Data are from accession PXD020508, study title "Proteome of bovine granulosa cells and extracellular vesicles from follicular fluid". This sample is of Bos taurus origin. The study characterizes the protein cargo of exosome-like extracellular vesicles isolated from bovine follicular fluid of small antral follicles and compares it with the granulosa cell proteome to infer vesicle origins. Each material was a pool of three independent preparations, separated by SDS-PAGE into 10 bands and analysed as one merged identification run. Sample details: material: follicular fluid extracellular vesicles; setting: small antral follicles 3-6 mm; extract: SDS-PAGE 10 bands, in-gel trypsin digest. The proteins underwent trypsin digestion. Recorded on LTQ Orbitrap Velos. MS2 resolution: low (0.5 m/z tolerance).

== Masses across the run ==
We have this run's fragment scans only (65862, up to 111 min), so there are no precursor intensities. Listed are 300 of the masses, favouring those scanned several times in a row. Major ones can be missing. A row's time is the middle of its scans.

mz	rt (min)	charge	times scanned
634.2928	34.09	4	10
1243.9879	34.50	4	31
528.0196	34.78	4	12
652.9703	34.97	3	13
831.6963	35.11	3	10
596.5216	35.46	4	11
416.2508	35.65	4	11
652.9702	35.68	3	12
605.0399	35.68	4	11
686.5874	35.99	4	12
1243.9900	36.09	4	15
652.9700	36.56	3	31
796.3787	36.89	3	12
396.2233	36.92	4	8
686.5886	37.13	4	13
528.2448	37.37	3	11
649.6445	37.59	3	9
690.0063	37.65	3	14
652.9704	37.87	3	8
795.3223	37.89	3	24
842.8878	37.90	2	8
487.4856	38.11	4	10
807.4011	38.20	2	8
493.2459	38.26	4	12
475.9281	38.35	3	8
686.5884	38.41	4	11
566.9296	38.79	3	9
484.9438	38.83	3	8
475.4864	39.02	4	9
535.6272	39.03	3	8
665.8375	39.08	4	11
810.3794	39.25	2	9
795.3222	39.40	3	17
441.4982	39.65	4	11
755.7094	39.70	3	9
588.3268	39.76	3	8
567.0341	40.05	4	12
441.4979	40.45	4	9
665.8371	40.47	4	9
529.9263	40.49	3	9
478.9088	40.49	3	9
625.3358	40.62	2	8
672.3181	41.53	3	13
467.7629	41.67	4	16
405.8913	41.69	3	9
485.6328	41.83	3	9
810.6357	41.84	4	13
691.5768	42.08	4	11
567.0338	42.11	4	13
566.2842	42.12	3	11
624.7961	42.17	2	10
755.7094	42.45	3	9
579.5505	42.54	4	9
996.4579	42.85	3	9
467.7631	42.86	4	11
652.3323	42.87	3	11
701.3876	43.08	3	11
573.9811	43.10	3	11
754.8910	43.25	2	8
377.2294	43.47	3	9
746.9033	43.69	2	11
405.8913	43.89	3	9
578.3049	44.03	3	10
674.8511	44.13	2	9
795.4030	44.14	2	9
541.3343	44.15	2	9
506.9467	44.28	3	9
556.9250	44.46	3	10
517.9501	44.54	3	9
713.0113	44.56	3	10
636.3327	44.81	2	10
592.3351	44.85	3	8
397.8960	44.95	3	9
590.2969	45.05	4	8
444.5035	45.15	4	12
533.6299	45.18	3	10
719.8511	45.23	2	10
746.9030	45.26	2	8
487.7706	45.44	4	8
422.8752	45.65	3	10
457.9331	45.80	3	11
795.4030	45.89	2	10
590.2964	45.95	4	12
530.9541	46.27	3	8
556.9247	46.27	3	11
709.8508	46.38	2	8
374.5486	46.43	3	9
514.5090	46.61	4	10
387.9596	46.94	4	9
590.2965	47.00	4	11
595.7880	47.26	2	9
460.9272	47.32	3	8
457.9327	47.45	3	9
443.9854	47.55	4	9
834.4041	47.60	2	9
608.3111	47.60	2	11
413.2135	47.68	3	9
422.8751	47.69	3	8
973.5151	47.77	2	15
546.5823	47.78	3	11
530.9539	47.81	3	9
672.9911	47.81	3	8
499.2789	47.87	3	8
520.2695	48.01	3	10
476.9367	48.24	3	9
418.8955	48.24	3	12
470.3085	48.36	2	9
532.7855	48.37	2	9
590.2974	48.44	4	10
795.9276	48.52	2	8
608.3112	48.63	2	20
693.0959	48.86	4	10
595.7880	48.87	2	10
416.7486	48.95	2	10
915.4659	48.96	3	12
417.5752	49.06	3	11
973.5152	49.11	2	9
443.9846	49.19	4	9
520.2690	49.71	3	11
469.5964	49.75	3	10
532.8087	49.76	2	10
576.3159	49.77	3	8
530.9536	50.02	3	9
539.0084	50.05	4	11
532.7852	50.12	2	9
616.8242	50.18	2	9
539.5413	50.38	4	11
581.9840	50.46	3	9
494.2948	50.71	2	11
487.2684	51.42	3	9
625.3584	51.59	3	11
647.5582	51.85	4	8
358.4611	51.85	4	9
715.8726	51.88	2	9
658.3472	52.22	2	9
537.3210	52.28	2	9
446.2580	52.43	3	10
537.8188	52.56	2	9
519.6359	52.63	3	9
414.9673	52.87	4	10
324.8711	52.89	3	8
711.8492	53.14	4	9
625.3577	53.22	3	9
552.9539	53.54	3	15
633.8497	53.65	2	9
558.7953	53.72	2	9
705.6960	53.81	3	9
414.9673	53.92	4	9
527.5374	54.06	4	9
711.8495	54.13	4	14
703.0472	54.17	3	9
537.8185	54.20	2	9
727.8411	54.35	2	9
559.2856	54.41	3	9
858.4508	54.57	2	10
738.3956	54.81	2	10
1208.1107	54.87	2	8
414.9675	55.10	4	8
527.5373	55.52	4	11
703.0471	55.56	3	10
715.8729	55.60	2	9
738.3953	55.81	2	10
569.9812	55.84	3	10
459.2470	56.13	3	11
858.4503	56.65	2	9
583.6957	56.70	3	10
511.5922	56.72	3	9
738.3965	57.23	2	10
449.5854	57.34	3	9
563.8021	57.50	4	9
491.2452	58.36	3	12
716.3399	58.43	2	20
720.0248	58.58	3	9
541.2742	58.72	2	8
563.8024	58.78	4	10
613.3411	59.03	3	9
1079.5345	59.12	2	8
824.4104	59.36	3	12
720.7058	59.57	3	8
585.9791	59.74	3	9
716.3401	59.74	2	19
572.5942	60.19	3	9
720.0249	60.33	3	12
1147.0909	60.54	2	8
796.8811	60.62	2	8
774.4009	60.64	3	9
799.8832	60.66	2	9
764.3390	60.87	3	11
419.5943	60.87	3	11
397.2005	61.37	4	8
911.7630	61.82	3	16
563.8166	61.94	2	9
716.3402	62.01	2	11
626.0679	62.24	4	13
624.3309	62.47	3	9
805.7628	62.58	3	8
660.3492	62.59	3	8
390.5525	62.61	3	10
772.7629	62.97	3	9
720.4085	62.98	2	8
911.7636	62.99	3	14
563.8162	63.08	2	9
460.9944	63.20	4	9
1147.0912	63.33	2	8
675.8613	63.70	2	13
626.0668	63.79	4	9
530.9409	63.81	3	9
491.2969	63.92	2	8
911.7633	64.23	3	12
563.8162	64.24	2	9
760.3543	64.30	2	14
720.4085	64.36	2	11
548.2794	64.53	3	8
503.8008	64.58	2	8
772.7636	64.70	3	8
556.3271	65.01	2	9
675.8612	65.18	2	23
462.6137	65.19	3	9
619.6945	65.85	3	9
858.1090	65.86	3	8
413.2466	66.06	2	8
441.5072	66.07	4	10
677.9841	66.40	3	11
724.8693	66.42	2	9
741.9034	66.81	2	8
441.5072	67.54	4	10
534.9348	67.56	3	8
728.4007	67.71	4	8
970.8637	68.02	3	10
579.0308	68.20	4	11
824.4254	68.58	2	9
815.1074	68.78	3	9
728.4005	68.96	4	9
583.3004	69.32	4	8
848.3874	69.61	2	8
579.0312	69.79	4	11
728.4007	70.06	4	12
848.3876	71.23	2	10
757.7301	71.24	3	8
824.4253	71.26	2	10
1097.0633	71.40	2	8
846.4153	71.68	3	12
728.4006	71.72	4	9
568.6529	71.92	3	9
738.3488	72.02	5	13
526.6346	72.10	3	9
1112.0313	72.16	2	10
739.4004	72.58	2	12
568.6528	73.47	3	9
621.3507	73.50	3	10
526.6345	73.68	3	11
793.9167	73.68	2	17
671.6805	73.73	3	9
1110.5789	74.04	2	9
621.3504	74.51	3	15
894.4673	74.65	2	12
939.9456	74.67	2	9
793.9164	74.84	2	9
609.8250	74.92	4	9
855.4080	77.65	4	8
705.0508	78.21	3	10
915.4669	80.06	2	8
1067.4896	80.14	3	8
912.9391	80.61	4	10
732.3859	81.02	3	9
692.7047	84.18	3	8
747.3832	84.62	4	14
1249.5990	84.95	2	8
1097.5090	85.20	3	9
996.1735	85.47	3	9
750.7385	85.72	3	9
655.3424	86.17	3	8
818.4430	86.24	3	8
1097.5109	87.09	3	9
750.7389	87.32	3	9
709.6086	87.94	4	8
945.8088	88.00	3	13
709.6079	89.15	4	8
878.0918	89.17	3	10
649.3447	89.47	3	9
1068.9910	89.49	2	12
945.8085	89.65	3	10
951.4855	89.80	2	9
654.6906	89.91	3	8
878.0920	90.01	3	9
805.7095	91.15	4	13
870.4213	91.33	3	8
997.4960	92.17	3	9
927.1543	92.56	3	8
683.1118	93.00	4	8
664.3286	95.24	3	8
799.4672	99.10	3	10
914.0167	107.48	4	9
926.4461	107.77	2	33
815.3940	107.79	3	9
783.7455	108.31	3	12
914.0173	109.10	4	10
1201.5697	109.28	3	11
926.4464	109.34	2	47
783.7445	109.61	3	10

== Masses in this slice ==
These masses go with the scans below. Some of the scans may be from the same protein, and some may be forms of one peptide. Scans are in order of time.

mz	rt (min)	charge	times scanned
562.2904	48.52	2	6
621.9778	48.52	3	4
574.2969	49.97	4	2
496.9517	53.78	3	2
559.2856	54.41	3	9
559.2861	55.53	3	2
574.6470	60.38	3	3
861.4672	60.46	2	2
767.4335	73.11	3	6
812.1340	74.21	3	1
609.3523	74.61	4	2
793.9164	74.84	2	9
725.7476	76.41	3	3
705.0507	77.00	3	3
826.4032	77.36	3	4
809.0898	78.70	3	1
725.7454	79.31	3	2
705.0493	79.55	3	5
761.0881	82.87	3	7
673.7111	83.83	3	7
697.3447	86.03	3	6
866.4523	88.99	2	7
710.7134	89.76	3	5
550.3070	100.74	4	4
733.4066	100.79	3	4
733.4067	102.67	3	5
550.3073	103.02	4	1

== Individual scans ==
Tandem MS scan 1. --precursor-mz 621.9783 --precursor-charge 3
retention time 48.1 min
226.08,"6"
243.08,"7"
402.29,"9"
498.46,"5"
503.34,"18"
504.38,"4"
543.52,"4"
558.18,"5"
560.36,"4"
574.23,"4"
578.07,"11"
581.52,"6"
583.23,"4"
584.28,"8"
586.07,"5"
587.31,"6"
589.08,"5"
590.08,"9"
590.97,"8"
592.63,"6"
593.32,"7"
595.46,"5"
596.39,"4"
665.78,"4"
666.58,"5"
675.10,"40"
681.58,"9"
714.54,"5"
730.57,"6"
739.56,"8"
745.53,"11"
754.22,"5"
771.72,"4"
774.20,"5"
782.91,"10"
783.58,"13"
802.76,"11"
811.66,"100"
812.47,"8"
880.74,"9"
Interpretation: NQGSEPKYSQELTLNR
Confidence: fairly high
Source protein: Integrin alpha-6 (ITGA6, A0AAA9SAT9)
Annotation:
- 402.29: y3+
- 503.34: y4+
- 745.53: y6+
- 675.10: y11++
- 739.56: y12++
- 782.91: y13++
- 811.66: y14++
- 584.28: y15+++
- 243.08: b2+
- 560.36: b10++
- 681.58: b12++
- 226.08: b2-NH3+
- 802.76: y14-H2O++ or y14-NH3++
- 504.38: y4+ isotope

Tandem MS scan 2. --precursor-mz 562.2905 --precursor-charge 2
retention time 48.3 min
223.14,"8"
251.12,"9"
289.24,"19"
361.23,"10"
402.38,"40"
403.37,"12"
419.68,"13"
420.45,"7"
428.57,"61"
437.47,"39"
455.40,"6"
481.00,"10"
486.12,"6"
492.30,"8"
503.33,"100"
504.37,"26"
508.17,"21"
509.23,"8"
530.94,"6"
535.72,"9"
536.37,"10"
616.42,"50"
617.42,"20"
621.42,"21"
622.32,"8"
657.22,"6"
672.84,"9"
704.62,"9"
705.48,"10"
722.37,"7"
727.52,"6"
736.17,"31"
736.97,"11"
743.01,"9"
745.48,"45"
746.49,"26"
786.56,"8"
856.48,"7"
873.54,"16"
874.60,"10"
Relative to scan 1, the neutral mass is about 740.35 Da lighter. The peaks in common include that scan's y3+, y4+ and y6+.
Interpretation: YSQELTLNR
Confidence: high
Source protein: Integrin alpha-6 (ITGA6, A0AAA9SAT9)
Annotation:
- 289.24: y2+
- 402.38: y3+
- 503.33: y4+
- 616.42: y5+
- 745.48: y6+
- 873.54: y7+
- 437.47: y7++
- 481.00: y8++
- 251.12: b2+
- 508.17: b4+
- 621.42: b5+
- 722.37: b6+
- 727.52: y6-H2O+
- 856.48: y7-NH3+
- 361.23: b3-H2O+
- 223.14: a2+
- 403.37: y3+ isotope
- 504.37: y4+ isotope
- 509.23: b4+ isotope
- 617.42: y5+ isotope
- 622.32: b5+ isotope
- 746.49: y6+ isotope
- 874.60: y7+ isotope

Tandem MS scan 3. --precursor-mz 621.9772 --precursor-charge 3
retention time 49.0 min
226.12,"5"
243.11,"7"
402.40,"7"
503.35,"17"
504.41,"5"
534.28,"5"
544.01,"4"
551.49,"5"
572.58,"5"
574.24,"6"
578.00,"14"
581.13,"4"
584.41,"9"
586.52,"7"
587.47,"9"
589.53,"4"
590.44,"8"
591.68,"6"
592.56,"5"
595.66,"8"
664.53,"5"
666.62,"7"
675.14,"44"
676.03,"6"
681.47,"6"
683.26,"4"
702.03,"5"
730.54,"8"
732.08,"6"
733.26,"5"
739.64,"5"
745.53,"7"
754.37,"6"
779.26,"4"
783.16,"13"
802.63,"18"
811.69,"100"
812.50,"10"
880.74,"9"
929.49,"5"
The same precursor as scan 1. Shared peaks include that scan's y3+, y4+, y6+, y11++, y12++, y13++, y14++ and y15+++.
Interpretation: NQGSEPKYSQELTLNR
Confidence: fairly high
Source protein: Integrin alpha-6 (ITGA6, A0AAA9SAT9)
Annotation:
- 402.40: y3+
- 503.35: y4+
- 745.53: y6+
- 675.14: y11++
- 739.64: y12++
- 783.16: y13++
- 811.69: y14++
- 584.41: y15+++
- 243.11: b2+
- 681.47: b12++
- 732.08: b13++
- 802.63: y14-H2O++
- 226.12: b2-NH3+
- 504.41: y4+ isotope

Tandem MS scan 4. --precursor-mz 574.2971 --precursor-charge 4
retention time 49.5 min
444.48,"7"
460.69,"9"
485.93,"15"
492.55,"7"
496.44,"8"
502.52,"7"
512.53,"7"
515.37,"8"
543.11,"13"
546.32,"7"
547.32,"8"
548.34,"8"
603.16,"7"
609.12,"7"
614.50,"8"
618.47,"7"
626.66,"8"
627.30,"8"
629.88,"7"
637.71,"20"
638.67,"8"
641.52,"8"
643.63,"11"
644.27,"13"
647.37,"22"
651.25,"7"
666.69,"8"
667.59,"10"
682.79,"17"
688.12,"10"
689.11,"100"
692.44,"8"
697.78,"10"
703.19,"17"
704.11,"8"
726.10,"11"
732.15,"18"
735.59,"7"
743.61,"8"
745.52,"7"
Interpretation: no confident match

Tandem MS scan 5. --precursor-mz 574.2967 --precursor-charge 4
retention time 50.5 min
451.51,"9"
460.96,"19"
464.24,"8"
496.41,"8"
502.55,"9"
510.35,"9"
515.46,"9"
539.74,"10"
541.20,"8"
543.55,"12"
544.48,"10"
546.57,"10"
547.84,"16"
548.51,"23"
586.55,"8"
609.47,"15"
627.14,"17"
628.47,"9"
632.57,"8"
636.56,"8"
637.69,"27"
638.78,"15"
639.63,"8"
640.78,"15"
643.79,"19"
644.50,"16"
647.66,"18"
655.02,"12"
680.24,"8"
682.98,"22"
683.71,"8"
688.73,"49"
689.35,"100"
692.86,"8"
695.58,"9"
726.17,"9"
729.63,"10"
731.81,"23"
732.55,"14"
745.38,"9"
Interpretation: TEGESC(pam)KNTPEKGYLAVAVVK
Confidence: very low
Source protein: Serotransferrin (TF, Q29443), if the peptide is right
Annotation:
- 515.46: y5+
- 688.73: b12++ or y19+++

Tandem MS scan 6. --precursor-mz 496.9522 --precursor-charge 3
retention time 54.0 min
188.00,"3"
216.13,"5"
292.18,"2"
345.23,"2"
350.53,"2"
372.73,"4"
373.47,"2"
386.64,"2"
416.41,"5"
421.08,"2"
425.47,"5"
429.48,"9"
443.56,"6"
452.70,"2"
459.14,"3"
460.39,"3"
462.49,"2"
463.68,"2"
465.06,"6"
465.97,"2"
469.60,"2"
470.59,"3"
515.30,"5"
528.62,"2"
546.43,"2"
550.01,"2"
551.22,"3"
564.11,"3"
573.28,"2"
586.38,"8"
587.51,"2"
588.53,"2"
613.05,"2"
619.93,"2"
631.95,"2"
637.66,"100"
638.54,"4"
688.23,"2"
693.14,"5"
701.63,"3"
Interpretation: NTPEKGYLAVAVVK
Confidence: high
Source protein: Serotransferrin (TF, Q29443)
Annotation:
- 416.41: y4+
- 586.38: y6+
- 460.39: y9++
- 637.66: y12++
- 216.13: b2+
- 587.51: y6+ isotope

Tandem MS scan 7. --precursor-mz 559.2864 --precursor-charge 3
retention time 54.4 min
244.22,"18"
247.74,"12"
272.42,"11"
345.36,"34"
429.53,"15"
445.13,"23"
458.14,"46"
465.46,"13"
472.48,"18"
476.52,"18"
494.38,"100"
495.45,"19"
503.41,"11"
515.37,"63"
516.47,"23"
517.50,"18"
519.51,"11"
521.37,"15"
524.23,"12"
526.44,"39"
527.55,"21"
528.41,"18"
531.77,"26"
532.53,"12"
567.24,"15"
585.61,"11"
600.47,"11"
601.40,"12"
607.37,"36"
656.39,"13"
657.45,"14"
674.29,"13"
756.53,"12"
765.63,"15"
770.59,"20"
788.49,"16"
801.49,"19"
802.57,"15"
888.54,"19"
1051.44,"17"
Interpretation: EGNQDKFSYLPIHK
Confidence: fairly high
Source protein: Integrin alpha-6 (ITGA6, A0AAA9SAT9)
Annotation:
- 494.38: y4+
- 247.74: y4++
- 607.37: y5+
- 770.59: y6+
- 429.53: y7++
- 567.24: y9++
- 756.53: b13-H2O++
- 495.45: y4+ isotope

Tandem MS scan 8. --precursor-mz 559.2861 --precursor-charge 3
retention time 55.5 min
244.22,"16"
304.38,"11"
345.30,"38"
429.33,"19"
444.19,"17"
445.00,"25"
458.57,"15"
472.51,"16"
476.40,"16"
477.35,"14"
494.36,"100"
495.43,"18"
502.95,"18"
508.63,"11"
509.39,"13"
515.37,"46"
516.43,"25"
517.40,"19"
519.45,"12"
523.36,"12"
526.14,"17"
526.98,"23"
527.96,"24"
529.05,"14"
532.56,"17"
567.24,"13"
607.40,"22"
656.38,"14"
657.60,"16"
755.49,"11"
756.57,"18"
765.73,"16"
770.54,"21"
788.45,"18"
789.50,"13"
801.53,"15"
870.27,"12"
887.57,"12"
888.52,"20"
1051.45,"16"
Same precursor as scan 7. Recurring here: scan 7's y4+, y5+, y6+ and y9++.
Interpretation: EGNQDKFSYLPIHK
Confidence: high
Source protein: Integrin alpha-6 (ITGA6, A0AAA9SAT9)
Annotation:
- 494.36: y4+
- 607.40: y5+
- 304.38: y5++
- 770.54: y6+
- 502.95: y8++
- 567.24: y9++
- 476.40: y4-H2O+
- 756.57: b13-H2O++
- 429.33: y7++ or b4+
- 765.73: b13++ or y13-NH3++
- 495.43: y4+ isotope

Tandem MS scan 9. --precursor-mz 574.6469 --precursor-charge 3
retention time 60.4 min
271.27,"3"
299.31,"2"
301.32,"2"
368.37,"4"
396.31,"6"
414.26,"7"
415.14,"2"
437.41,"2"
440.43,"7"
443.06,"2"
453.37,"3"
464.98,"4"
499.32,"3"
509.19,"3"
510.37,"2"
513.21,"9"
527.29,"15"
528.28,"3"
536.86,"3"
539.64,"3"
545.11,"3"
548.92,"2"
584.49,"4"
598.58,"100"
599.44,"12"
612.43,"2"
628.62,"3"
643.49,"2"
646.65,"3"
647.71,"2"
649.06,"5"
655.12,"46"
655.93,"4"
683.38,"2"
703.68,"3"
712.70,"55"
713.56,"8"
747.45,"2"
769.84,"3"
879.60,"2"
Interpretation: GGALDIGPLTQSPRPSR
Confidence: fairly high
Source protein: Receptor for retinol uptake STRA6 (STRA6, Q0V8E7)
Annotation:
- 612.43: y5+
- 464.98: y8++
- 598.58: y11++
- 655.12: y12++
- 712.70: y13++
- 513.21: y14+++
- 299.31: b4+
- 414.26: b5+
- 527.29: b6+
- 584.49: b7+
- 396.31: b5-H2O+
- 415.14: b5+ isotope
- 528.28: b6+ isotope

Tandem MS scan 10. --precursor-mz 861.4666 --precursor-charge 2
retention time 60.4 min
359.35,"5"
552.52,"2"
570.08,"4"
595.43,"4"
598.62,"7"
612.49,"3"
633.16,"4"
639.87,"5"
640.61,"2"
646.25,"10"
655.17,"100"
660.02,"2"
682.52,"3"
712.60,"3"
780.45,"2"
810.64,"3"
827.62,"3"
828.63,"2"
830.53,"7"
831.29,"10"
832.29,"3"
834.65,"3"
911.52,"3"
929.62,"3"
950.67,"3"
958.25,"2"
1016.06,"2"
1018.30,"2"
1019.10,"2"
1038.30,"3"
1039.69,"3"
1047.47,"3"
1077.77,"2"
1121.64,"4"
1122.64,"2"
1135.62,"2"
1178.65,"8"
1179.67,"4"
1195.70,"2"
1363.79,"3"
Same neutral mass as scan 9, at another charge and at about the same time. Shared peaks include that scan's y5+, y11++, y12++ and y13++.
Interpretation: GGALDIGPLTQSPRPSR
Confidence: fairly high
Source protein: Receptor for retinol uptake STRA6 (STRA6, Q0V8E7)
Annotation:
- 359.35: y3+
- 612.49: y5+
- 827.62: y7+
- 570.08: y10++
- 1195.70: y11+
- 598.62: y11++
- 655.17: y12++
- 712.60: y13++
- 1363.79: b14+
- 595.43: y5-NH3+
- 810.64: y7-NH3+
- 911.52: y8-NH3+
- 1121.64: y10-NH3+
- 1178.65: y11-NH3+
- 646.25: y12-H2O++
- 1122.64: y10-NH3+ isotope
- 1179.67: y11-NH3+ isotope

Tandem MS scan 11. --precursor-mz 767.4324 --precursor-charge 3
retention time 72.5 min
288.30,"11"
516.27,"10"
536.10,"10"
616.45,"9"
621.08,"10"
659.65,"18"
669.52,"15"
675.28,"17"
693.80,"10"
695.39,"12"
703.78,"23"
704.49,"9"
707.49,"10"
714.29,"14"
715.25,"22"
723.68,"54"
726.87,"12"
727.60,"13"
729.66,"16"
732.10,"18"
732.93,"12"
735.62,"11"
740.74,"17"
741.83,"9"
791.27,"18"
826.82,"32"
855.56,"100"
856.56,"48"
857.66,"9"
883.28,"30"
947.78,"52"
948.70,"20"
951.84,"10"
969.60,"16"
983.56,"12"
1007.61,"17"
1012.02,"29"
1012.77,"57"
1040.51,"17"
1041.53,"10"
Interpretation: NYEEIAKVEKLKPLEVELR
Confidence: high
Source protein: Transmembrane emp24 domain-containing protein 10 (TMED10, Q5E971)
Annotation:
- 288.30: y2+
- 516.27: y4+
- 855.56: y7+
- 983.56: y8+
- 726.87: y12++
- 791.27: y13++
- 826.82: y14++
- 883.28: y15++
- 947.78: y16++
- 1012.02: y17++
- 675.28: y17+++
- 729.66: y18+++
- 536.10: b4+
- 659.65: b11++
- 723.68: b12++
- 856.56: y7+ isotope

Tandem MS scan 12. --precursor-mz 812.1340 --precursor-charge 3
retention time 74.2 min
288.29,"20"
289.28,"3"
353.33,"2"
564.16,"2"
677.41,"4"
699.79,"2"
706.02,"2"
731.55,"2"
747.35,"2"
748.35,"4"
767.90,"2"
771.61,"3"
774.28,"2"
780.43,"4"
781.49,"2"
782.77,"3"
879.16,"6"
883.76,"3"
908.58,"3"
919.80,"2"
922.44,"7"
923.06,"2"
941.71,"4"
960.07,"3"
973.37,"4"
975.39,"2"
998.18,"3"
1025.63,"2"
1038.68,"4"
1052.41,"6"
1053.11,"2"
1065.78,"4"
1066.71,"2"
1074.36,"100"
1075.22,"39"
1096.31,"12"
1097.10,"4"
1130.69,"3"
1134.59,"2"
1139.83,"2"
Interpretation: SRPVINIQQTITVTPNRIDLR
Confidence: high
Source protein: Integrin alpha-6 (ITGA6, A0AAA9SAT9)
Annotation:
- 288.29: y2+
- 883.76: y7+
- 941.71: y16++
- 998.18: y17++
- 1096.31: y19++
- 780.43: b7+
- 908.58: b8+
- 960.07: b17++
- 1074.36: b19++
- 1130.69: b20++
- 781.49: b7+ isotope

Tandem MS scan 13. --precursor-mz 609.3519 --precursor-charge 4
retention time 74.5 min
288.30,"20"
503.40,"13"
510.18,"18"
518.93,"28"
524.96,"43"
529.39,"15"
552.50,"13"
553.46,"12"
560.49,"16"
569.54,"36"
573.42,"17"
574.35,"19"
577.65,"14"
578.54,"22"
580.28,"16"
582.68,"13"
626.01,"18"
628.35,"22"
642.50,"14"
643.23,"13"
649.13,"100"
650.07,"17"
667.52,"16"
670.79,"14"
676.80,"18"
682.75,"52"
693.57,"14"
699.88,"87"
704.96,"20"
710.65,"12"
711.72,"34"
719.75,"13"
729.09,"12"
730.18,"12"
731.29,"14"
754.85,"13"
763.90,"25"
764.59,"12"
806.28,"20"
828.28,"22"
Interpretation: SRPVINIQQTITVTPNRIDLR
Confidence: high
Source protein: Integrin alpha-6 (ITGA6, A0AAA9SAT9)
Annotation:
- 288.30: y2+
- 649.13: y11++
- 699.88: y12++
- 763.90: y13++
- 828.28: y14++
- 518.93: b9++
- 569.54: b10++
- 626.01: b11++
- 560.49: b10-H2O++
- 667.52: b6+ or b12-H2O++

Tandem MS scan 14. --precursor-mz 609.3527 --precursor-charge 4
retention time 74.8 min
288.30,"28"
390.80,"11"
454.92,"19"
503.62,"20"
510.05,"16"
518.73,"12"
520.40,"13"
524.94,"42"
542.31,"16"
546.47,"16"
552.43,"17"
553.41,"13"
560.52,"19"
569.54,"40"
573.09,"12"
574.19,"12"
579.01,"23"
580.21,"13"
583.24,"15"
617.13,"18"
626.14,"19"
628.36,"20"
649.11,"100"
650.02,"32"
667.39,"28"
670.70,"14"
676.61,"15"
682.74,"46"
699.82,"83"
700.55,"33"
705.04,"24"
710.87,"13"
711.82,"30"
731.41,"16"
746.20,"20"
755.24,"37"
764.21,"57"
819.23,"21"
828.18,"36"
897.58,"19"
Same precursor as scan 13 and at about the same time. Recurring here: scan 13's b9++, b10++, b11++, y2+, y11++, y12++, y13++ and y14++.
Interpretation: SRPVINIQQTITVTPNRIDLR
Confidence: high
Source protein: Integrin alpha-6 (ITGA6, A0AAA9SAT9)
Annotation:
- 288.30: y2+
- 542.31: y9++
- 649.11: y11++
- 699.82: y12++
- 764.21: y13++
- 828.18: y14++
- 552.43: y14+++
- 628.36: y16+++
- 731.41: y19+++
- 667.39: b6+
- 390.80: b7++
- 454.92: b8++
- 518.73: b9++
- 569.54: b10++
- 626.14: b11++
- 676.61: b12++
- 560.52: b10-H2O++

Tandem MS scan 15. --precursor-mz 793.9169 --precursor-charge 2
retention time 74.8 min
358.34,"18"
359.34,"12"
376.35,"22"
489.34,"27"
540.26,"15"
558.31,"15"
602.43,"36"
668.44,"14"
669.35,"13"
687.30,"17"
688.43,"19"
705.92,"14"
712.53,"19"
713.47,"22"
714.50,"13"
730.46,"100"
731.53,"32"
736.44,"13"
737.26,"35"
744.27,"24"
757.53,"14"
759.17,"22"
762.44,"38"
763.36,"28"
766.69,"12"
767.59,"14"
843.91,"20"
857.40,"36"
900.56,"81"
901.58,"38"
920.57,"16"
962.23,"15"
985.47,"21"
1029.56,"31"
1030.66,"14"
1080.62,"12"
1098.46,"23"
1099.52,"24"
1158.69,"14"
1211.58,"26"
Interpretation: LGEEEEGIQLLQTK
Confidence: high
Source protein: Receptor for retinol uptake STRA6 (STRA6, Q0V8E7)
Annotation:
- 376.35: y3+
- 489.34: y4+
- 602.43: y5+
- 730.46: y6+
- 900.56: y8+
- 1029.56: y9+
- 1158.69: y10+
- 737.26: y13++
- 558.31: b5+
- 687.30: b6+
- 744.27: b7+
- 857.40: b8+
- 985.47: b9+
- 1098.46: b10+
- 1211.58: b11+
- 712.53: y6-H2O+
- 713.47: y6-NH3+
- 540.26: b5-H2O+
- 1080.62: b10-H2O+
- 731.53: y6+ isotope
- 901.58: y8+ isotope
- 1030.66: y9+ isotope

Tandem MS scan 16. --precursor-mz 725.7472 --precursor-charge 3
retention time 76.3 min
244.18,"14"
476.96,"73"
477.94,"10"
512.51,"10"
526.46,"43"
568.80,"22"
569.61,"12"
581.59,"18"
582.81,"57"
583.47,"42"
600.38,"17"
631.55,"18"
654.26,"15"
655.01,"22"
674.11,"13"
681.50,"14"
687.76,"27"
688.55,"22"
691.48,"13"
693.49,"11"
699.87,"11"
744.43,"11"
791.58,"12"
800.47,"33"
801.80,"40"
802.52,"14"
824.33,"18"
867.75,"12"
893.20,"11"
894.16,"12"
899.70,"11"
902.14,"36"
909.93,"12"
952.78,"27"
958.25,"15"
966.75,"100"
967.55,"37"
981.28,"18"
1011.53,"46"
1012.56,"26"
Interpretation: RRVNSLPEVLPILNSNEPK
Confidence: fairly high
Source protein: Integrin alpha-6 (ITGA6, A0AAA9SAT9)
Annotation:
- 244.18: y2+
- 1011.53: y9+
- 674.11: y18+++
- 952.78: b8+
- 476.96: b8++
- 582.81: b10++
- 631.55: b11++
- 744.43: b13++
- 902.14: b16++
- 966.75: b17++
- 893.20: b16-H2O++
- 526.46: b4+ or b9++
- 801.80: b14++ or y7+
- 1012.56: y9+ isotope

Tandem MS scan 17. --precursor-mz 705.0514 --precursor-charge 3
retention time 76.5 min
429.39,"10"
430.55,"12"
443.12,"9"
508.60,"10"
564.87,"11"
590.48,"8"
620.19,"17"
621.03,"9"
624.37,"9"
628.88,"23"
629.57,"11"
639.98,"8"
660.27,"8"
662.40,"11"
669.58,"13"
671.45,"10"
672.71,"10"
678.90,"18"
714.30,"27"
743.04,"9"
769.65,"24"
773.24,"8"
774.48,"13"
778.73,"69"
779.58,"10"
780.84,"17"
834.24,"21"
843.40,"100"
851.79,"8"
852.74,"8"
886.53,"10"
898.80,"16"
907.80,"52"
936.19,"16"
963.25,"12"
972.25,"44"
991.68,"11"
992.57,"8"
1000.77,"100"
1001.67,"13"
Interpretation: LGEEEEGIQLLQTKDLVAK
Confidence: high
Source protein: Receptor for retinol uptake STRA6 (STRA6, Q0V8E7)
Annotation:
- 430.55: y4+
- 774.48: y7+
- 508.60: y9++
- 564.87: y10++
- 714.30: y13++
- 778.73: y14++
- 843.40: y15++
- 907.80: y16++
- 972.25: y17++
- 1000.77: y18++
- 429.39: b4+

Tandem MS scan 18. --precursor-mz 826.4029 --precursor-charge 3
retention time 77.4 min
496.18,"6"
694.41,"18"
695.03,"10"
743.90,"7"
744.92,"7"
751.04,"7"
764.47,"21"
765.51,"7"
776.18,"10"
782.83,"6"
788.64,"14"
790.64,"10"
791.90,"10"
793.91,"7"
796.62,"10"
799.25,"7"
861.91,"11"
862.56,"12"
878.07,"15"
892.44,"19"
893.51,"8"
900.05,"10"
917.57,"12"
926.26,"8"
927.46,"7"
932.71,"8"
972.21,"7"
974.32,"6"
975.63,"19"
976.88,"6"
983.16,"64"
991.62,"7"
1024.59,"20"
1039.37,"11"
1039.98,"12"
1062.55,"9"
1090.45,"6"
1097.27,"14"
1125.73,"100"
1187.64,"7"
Interpretation: NIGDINQDGYPDIAVGAPYDGKGK
Confidence: high
Source protein: Integrin alpha-6 (ITGA6, A0AAA9SAT9)
Annotation:
- 764.47: y7+
- 892.44: y9+
- 991.62: y10+
- 1062.55: y11+
- 694.41: y14++
- 776.18: y15++
- 861.91: y17++
- 926.26: y18++
- 983.16: y19++
- 1039.98: y20++
- 1097.27: y21++
- 1125.73: y22++
- 788.64: y23+++
- 1090.45: b10+
- 1187.64: b11+
- 743.90: b14++
- 765.51: y7+ isotope
- 893.51: y9+ isotope

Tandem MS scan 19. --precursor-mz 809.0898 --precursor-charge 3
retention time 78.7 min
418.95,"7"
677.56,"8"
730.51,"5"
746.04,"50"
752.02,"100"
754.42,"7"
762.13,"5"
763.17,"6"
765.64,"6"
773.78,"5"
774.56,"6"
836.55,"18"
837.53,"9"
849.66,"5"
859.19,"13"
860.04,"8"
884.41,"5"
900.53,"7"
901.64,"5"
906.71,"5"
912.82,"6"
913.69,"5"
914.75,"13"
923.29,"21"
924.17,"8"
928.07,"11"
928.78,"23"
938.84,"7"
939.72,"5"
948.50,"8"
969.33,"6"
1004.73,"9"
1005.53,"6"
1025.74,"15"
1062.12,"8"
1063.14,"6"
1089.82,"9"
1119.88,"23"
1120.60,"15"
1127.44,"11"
Interpretation: ATPQDGLRLGEEEEGIQLLQTK
Confidence: fairly high
Source protein: Receptor for retinol uptake STRA6 (STRA6, Q0V8E7)
Annotation:
- 730.51: y6+
- 900.53: y8+
- 928.78: y16++
- 1127.44: y20++
- 752.02: y20+++
- 969.33: b18++
- 1025.74: b19++
- 1089.82: b20++
- 746.04: y20-H2O+++
- 1120.60: b11-H2O+
- 754.42: b14-H2O++
- 901.64: y8+ isotope

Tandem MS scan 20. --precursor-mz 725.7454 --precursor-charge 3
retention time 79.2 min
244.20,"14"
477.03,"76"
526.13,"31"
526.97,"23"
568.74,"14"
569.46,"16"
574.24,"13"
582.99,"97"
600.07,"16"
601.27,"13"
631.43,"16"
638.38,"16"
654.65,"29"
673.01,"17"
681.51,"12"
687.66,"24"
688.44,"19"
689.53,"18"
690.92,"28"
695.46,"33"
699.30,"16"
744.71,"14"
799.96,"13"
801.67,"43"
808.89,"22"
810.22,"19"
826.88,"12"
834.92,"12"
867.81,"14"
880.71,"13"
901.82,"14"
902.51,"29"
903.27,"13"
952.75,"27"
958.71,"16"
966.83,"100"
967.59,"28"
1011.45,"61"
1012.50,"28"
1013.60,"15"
The same precursor as scan 16, but 3 min later. Recurring here: that scan's b8++, b10++, b11++, b13++, b16++, b17++, y2+ and y9+.
Interpretation: RRVNSLPEVLPILNSNEPK
Confidence: high
Source protein: Integrin alpha-6 (ITGA6, A0AAA9SAT9)
Annotation:
- 244.20: y2+
- 574.24: y5+
- 1011.45: y9+
- 952.75: b8+
- 477.03: b8++
- 582.99: b10++
- 631.43: b11++
- 744.71: b13++
- 902.51: b16++
- 966.83: b17++
- 526.13: b9++ or b4+
- 801.67: b14++ or y7+
- 1012.50: y9+ isotope

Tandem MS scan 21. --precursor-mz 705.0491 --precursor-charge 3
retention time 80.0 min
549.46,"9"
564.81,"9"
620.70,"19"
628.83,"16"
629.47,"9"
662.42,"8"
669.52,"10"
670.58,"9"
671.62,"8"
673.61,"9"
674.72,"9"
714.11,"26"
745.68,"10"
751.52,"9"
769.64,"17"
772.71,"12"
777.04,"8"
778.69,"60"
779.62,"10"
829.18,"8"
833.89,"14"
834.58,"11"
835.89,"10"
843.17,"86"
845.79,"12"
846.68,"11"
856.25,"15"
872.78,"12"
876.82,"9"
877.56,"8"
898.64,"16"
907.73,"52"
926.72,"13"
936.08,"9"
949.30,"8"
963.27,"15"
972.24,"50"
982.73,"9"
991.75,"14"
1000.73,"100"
The same precursor as scan 17, but 3 min later. The peaks in common include that scan's y10++, y13++, y14++, y15++, y16++, y17++ and y18++.
Interpretation: LGEEEEGIQLLQTKDLVAK
Confidence: high
Source protein: Receptor for retinol uptake STRA6 (STRA6, Q0V8E7)
Annotation:
- 673.61: y6+
- 564.81: y10++
- 628.83: y11++
- 714.11: y13++
- 778.69: y14++
- 843.17: y15++
- 907.73: y16++
- 972.24: y17++
- 1000.73: y18++

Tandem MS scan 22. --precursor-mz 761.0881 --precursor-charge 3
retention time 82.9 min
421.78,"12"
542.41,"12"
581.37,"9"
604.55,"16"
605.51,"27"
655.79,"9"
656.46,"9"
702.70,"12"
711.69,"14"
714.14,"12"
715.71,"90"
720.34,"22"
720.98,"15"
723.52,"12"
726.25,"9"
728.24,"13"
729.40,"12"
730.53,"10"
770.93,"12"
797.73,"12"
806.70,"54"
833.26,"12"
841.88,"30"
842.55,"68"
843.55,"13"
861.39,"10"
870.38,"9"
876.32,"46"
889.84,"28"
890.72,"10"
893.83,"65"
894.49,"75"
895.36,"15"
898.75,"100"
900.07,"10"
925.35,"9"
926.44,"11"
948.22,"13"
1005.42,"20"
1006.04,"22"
Interpretation: ASIDVIAATENIKLPNAGTQVR
Confidence: high
Source protein: Integrin alpha-6 (ITGA6, A0AAA9SAT9)
Annotation:
- 655.79: y12++
- 770.93: y14++
- 806.70: y15++
- 841.88: y16++
- 898.75: y17++
- 948.22: y18++
- 1006.04: y19++
- 861.39: b17++
- 581.37: b6-H2O+
- 421.78: y8++ or b9++
- 542.41: y10++ or y5-H2O+
- 720.34: y13++ or b14++
- 842.55: y8+ or b9+

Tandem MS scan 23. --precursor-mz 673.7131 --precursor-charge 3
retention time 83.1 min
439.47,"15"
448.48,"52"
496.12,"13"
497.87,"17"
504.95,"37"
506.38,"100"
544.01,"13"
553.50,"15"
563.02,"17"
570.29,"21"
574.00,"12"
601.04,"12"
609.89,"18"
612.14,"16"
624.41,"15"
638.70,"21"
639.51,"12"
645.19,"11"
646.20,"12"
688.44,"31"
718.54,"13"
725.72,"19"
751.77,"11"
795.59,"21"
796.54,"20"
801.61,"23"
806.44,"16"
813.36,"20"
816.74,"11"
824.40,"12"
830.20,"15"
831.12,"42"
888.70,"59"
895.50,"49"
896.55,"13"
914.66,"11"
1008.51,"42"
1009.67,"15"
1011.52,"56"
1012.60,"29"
Against scan 20, the neutral mass is about 156.10 Da lighter. Recurring here: scan 20's y9+. Shifted by that mass, divided by the ion's charge: that scan's b10++ to 504.95 (b9++ here), b11++ to 553.50 (b10++ here), b16++ to 824.40 (b15++ here), b17++ to 888.70 (b16++ here).
Interpretation: RVNSLPEVLPILNSNEPK
Confidence: high
Source protein: Integrin alpha-6 (ITGA6, A0AAA9SAT9)
Annotation:
- 688.44: y6+
- 801.61: y7+
- 914.66: y8+
- 1011.52: y9+
- 506.38: y9++
- 563.02: y10++
- 725.72: y13++
- 570.29: b5+
- 895.50: b8+
- 448.48: b8++
- 1008.51: b9+
- 504.95: b9++
- 553.50: b10++
- 609.89: b11++
- 824.40: b15++
- 888.70: b16++
- 601.04: b11-H2O++
- 896.55: b8+ isotope
- 1009.67: b9+ isotope
- 1012.60: y9+ isotope

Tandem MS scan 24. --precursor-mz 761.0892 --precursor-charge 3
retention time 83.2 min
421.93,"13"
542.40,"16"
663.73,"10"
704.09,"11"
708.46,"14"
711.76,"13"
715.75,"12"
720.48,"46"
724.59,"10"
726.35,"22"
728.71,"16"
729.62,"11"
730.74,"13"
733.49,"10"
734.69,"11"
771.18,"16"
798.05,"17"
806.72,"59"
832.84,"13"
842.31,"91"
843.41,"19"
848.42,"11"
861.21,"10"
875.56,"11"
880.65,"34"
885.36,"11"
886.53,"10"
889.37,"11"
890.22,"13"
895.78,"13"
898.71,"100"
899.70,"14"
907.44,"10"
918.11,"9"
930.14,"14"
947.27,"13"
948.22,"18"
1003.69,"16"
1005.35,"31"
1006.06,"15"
The same precursor as scan 22 and at about the same time. Recurring here: that scan's y14++, y15++, y17++ and y18++.
Interpretation: ASIDVIAATENIKLPNAGTQVR
Confidence: high
Source protein: Integrin alpha-6 (ITGA6, A0AAA9SAT9)
Annotation:
- 771.18: y14++
- 806.72: y15++
- 898.71: y17++
- 948.22: y18++
- 1005.35: y19++
- 663.73: b13++
- 421.93: y8++ or b9++
- 542.40: y10++ or y5-H2O+
- 720.48: y13++ or b14++
- 842.31: y8+ or y16++

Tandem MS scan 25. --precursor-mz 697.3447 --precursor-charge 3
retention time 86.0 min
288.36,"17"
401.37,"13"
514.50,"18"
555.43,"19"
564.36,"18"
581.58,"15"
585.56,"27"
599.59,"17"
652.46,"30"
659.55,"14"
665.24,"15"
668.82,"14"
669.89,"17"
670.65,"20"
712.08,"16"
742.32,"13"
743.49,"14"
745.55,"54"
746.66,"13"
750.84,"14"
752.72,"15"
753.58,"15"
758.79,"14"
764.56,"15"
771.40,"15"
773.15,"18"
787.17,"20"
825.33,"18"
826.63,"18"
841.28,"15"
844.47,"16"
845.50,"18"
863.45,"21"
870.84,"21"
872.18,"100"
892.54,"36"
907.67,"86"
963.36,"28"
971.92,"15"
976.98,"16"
Interpretation: M(ox)EASQSHPAATAFC(cam)ALLLR
Confidence: high
Source protein: Receptor for retinol uptake STRA6 (STRA6, Q0V8E7)
Annotation:
- 288.36: y2+
- 401.37: y3+
- 514.50: y4+
- 585.56: y5+
- 745.55: y6+
- 892.54: y7+
- 652.46: y12++
- 764.56: y14++
- 872.18: y16++
- 907.67: y17++
- 564.36: b11++
- 845.50: b16++
- 555.43: b11-H2O++
- 746.66: y6+ isotope

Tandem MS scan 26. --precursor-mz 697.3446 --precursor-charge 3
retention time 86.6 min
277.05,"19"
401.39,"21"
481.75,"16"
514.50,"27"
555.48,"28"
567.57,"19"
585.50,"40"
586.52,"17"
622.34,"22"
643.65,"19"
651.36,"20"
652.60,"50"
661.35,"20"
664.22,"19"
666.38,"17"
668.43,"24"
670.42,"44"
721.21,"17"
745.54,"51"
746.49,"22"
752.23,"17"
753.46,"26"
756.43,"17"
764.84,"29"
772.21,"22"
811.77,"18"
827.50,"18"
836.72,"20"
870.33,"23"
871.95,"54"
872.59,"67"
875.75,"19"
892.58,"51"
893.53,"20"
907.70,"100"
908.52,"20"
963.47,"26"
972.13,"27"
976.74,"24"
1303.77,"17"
Same precursor as scan 25. Recurring here: scan 25's y4+, y5+, y6+, y7+, y12++, y14++, y16++ and y17++.
Interpretation: M(ox)EASQSHPAATAFC(cam)ALLLR
Confidence: high
Source protein: Receptor for retinol uptake STRA6 (STRA6, Q0V8E7)
Annotation:
- 401.39: y3+
- 514.50: y4+
- 585.50: y5+
- 745.54: y6+
- 892.58: y7+
- 1303.77: y12+
- 652.60: y12++
- 721.21: y13++
- 764.84: y14++
- 871.95: y16++
- 907.70: y17++
- 972.13: y18++
- 277.05: b2+
- 753.46: b14++
- 567.57: y5-H2O+
- 643.65: y12-H2O++
- 555.48: b11-H2O++
- 622.34: a6+
- 586.52: y5+ isotope
- 746.49: y6+ isotope
- 893.53: y7+ isotope

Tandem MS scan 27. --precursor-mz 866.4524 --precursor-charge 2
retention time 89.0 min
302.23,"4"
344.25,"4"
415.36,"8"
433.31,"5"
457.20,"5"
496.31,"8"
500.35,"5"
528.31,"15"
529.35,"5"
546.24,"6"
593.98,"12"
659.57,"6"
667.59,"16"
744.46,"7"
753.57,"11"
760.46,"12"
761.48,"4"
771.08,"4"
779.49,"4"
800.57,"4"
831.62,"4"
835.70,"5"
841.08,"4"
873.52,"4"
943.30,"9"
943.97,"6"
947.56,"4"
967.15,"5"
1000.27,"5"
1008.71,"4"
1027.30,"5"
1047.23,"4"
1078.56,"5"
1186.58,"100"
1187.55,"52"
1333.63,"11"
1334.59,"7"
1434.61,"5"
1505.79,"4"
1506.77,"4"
Interpretation: LIATFPDTLTYSAYR
Confidence: high
Source protein: Integrin alpha-6 (ITGA6, A0AAA9SAT9)
Annotation:
- 496.31: y4+
- 760.46: y6+
- 873.52: y7+
- 1186.58: y10+
- 593.98: y10++
- 1333.63: y11+
- 667.59: y11++
- 1434.61: y12+
- 1505.79: y13+
- 753.57: y13++
- 546.24: b5+
- 528.31: b5-H2O+
- 529.35: b5-H2O+ isotope
- 761.48: y6+ isotope
- 1187.55: y10+ isotope
- 1334.59: y11+ isotope
- 1506.77: y13+ isotope

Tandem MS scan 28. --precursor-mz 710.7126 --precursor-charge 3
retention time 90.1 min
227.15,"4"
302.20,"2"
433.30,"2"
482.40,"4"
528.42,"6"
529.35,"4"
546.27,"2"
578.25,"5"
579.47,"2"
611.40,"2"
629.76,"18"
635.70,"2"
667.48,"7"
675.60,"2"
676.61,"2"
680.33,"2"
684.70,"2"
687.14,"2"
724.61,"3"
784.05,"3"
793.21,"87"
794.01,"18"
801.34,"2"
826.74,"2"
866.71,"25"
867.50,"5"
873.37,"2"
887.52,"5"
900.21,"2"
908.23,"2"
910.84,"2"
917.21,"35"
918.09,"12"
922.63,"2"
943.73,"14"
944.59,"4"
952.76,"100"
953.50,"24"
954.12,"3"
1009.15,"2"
Against scan 27, this peptide measures about 398.23 Da heavier. Recurring here: that scan's b5+. Shifted by that mass, divided by the ion's charge: scan 27's y10++ to 793.21 (y13++ here), y11++ to 866.71 (y14++ here), y13++ to 952.76 (y16++ here).
Interpretation: LIATFPDTLTYSAYRELR
Confidence: fairly high
Source protein: Integrin alpha-6 (ITGA6, A0AAA9SAT9)
Annotation:
- 687.14: y11++
- 793.21: y13++
- 866.71: y14++
- 917.21: y15++
- 952.76: y16++
- 1009.15: y17++
- 227.15: b2+
- 546.27: b5+
- 943.73: y16-H2O++
- 629.76: y16-H2O+++ or y16-NH3+++

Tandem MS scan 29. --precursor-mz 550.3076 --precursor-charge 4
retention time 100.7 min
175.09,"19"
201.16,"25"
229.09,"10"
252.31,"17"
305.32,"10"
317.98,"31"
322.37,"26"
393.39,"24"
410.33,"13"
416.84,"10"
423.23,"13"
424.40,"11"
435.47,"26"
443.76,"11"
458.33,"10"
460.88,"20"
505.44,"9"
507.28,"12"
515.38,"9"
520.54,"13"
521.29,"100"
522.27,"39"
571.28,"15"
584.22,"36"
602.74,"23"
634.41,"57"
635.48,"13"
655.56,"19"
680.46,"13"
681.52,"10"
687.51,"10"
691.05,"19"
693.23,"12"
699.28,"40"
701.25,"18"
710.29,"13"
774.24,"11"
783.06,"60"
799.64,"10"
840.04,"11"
Interpretation: ARWGLAYTLLHNPALQAFR
Confidence: fairly high
Source protein: Receptor for retinol uptake STRA6 (STRA6, Q0V8E7)
Annotation:
- 175.09: y1+
- 322.37: y2+
- 393.39: y3+
- 521.29: y4+
- 634.41: y5+
- 317.98: y5++
- 691.05: y12++
- 655.56: b6+
- 699.28: b12++
- 783.06: b14++
- 687.51: y6-H2O+
- 584.22: y10++ or b5+
- 522.27: y4+ isotope
- 635.48: y5+ isotope

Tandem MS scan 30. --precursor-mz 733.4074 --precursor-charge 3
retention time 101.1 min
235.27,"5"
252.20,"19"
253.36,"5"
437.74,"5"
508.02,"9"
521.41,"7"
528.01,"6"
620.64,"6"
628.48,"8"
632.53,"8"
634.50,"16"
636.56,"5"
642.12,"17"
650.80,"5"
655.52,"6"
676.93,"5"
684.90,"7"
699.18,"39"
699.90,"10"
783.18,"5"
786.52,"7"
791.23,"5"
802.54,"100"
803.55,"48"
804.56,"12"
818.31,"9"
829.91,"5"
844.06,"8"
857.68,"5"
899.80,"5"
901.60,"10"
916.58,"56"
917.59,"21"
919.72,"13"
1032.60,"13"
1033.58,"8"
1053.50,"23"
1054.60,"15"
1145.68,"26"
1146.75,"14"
Same neutral mass as scan 29, in a different charge state and at about the same time. Shared peaks include that scan's b6+, b12++, b14++, y4+ and y5+.
Interpretation: ARWGLAYTLLHNPALQAFR
Confidence: high
Source protein: Receptor for retinol uptake STRA6 (STRA6, Q0V8E7)
Annotation:
- 521.41: y4+
- 634.50: y5+
- 802.54: y7+
- 916.58: y8+
- 1053.50: y9+
- 655.52: b6+
- 818.31: b7+
- 919.72: b8+
- 1032.60: b9+
- 1145.68: b10+
- 642.12: b11++
- 699.18: b12++
- 783.18: b14++
- 901.60: b8-H2O+
- 508.02: b9-H2O++
- 803.55: y7+ isotope
- 917.59: y8+ isotope
- 1033.58: b9+ isotope
- 1054.60: y9+ isotope
- 1146.75: b10+ isotope

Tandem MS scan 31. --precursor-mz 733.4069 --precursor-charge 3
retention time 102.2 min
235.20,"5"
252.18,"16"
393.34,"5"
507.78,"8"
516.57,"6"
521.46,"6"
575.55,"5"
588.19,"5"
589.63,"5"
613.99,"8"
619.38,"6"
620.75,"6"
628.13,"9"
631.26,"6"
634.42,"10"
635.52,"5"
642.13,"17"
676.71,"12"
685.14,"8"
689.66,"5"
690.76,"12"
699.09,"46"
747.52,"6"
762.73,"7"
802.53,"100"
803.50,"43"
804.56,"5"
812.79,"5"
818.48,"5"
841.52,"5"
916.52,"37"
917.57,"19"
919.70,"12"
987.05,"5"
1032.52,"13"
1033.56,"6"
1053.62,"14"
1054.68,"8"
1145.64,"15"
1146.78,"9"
Same precursor as scan 30. Shared peaks include scan 30's b10+, b11++, b12++, y4+, y5+, y7+, y8+ and y9+.
Interpretation: ARWGLAYTLLHNPALQAFR
Confidence: high
Source protein: Receptor for retinol uptake STRA6 (STRA6, Q0V8E7)
Annotation:
- 393.34: y3+
- 521.46: y4+
- 634.42: y5+
- 802.53: y7+
- 916.52: y8+
- 1053.62: y9+
- 818.48: b7+
- 919.70: b8+
- 1032.52: b9+
- 1145.64: b10+
- 642.13: b11++
- 699.09: b12++
- 747.52: b13++
- 507.78: b9-H2O++
- 690.76: y12++ or b12-NH3++
- 635.52: y5+ isotope
- 803.50: y7+ isotope
- 917.57: y8+ isotope
- 1033.56: b9+ isotope
- 1054.68: y9+ isotope
- 1146.78: b10+ isotope

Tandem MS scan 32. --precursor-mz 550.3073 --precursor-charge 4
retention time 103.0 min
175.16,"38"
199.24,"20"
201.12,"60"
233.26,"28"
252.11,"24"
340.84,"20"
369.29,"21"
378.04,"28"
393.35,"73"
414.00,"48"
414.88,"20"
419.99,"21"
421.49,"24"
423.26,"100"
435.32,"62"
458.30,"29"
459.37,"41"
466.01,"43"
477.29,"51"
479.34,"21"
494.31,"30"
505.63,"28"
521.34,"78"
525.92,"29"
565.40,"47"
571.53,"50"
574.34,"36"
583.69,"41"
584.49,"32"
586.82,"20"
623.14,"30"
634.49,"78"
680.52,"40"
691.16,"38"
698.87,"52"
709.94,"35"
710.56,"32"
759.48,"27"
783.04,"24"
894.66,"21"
Same neutral mass as scan 30, at another charge, but 2 min later. Shared peaks include scan 30's b12++, b14++, y4+ and y5+.
Interpretation: ARWGLAYTLLHNPALQAFR
Confidence: high
Source protein: Receptor for retinol uptake STRA6 (STRA6, Q0V8E7)
Annotation:
- 175.16: y1+
- 393.35: y3+
- 521.34: y4+
- 634.49: y5+
- 691.16: y12++
- 709.94: y18+++
- 698.87: b12++
- 783.04: b14++
- 894.66: b16-H2O++

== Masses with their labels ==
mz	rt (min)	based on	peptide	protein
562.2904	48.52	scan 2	YSQELTLNR	ITGA6
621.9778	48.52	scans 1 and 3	NQGSEPKYSQELTLNR	ITGA6
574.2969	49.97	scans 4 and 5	TEGESC(pam)KNTPEKGYLAVAVVK (only a guess)	TF, if the peptide is right
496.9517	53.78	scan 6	NTPEKGYLAVAVVK	TF
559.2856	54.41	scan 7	EGNQDKFSYLPIHK	ITGA6
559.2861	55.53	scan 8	EGNQDKFSYLPIHK	ITGA6
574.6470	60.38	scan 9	GGALDIGPLTQSPRPSR	STRA6
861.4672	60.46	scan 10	GGALDIGPLTQSPRPSR	STRA6
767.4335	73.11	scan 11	NYEEIAKVEKLKPLEVELR	TMED10
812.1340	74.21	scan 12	SRPVINIQQTITVTPNRIDLR	ITGA6
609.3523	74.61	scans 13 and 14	SRPVINIQQTITVTPNRIDLR	ITGA6
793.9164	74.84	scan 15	LGEEEEGIQLLQTK	STRA6
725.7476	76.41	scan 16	RRVNSLPEVLPILNSNEPK	ITGA6
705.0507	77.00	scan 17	LGEEEEGIQLLQTKDLVAK	STRA6
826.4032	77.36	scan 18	NIGDINQDGYPDIAVGAPYDGKGK	ITGA6
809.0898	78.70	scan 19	ATPQDGLRLGEEEEGIQLLQTK	STRA6
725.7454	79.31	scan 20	RRVNSLPEVLPILNSNEPK	ITGA6
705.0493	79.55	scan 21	LGEEEEGIQLLQTKDLVAK	STRA6
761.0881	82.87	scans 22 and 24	ASIDVIAATENIKLPNAGTQVR	ITGA6
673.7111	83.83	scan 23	RVNSLPEVLPILNSNEPK	ITGA6
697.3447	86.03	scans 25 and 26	M(ox)EASQSHPAATAFC(cam)ALLLR	STRA6
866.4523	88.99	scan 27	LIATFPDTLTYSAYR	ITGA6
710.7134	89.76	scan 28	LIATFPDTLTYSAYRELR	ITGA6
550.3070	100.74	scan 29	ARWGLAYTLLHNPALQAFR	STRA6
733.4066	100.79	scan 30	ARWGLAYTLLHNPALQAFR	STRA6
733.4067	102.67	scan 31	ARWGLAYTLLHNPALQAFR	STRA6
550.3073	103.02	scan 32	ARWGLAYTLLHNPALQAFR	STRA6

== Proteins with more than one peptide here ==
- Scans 1, 2, 3, 7, 8, 12, 13, 14, 16, 18, 20, 22, 23, 24, 27 and 28: 10 peptides of Integrin alpha-6 (ITGA6, A0AAA9SAT9). These scans cover residues 383-406, 464-484, 541-556, 595-613, 646-659, 700-717 and 977-998 of its 1073 residues.
- Scans 9, 10, 15, 17, 19, 21, 25, 26, 29, 30, 31 and 32: 6 peptides of Receptor for retinol uptake STRA6 (STRA6, Q0V8E7). These scans cover residues 399-415, 573-591, 599-625 and 636-654 of its 668 residues.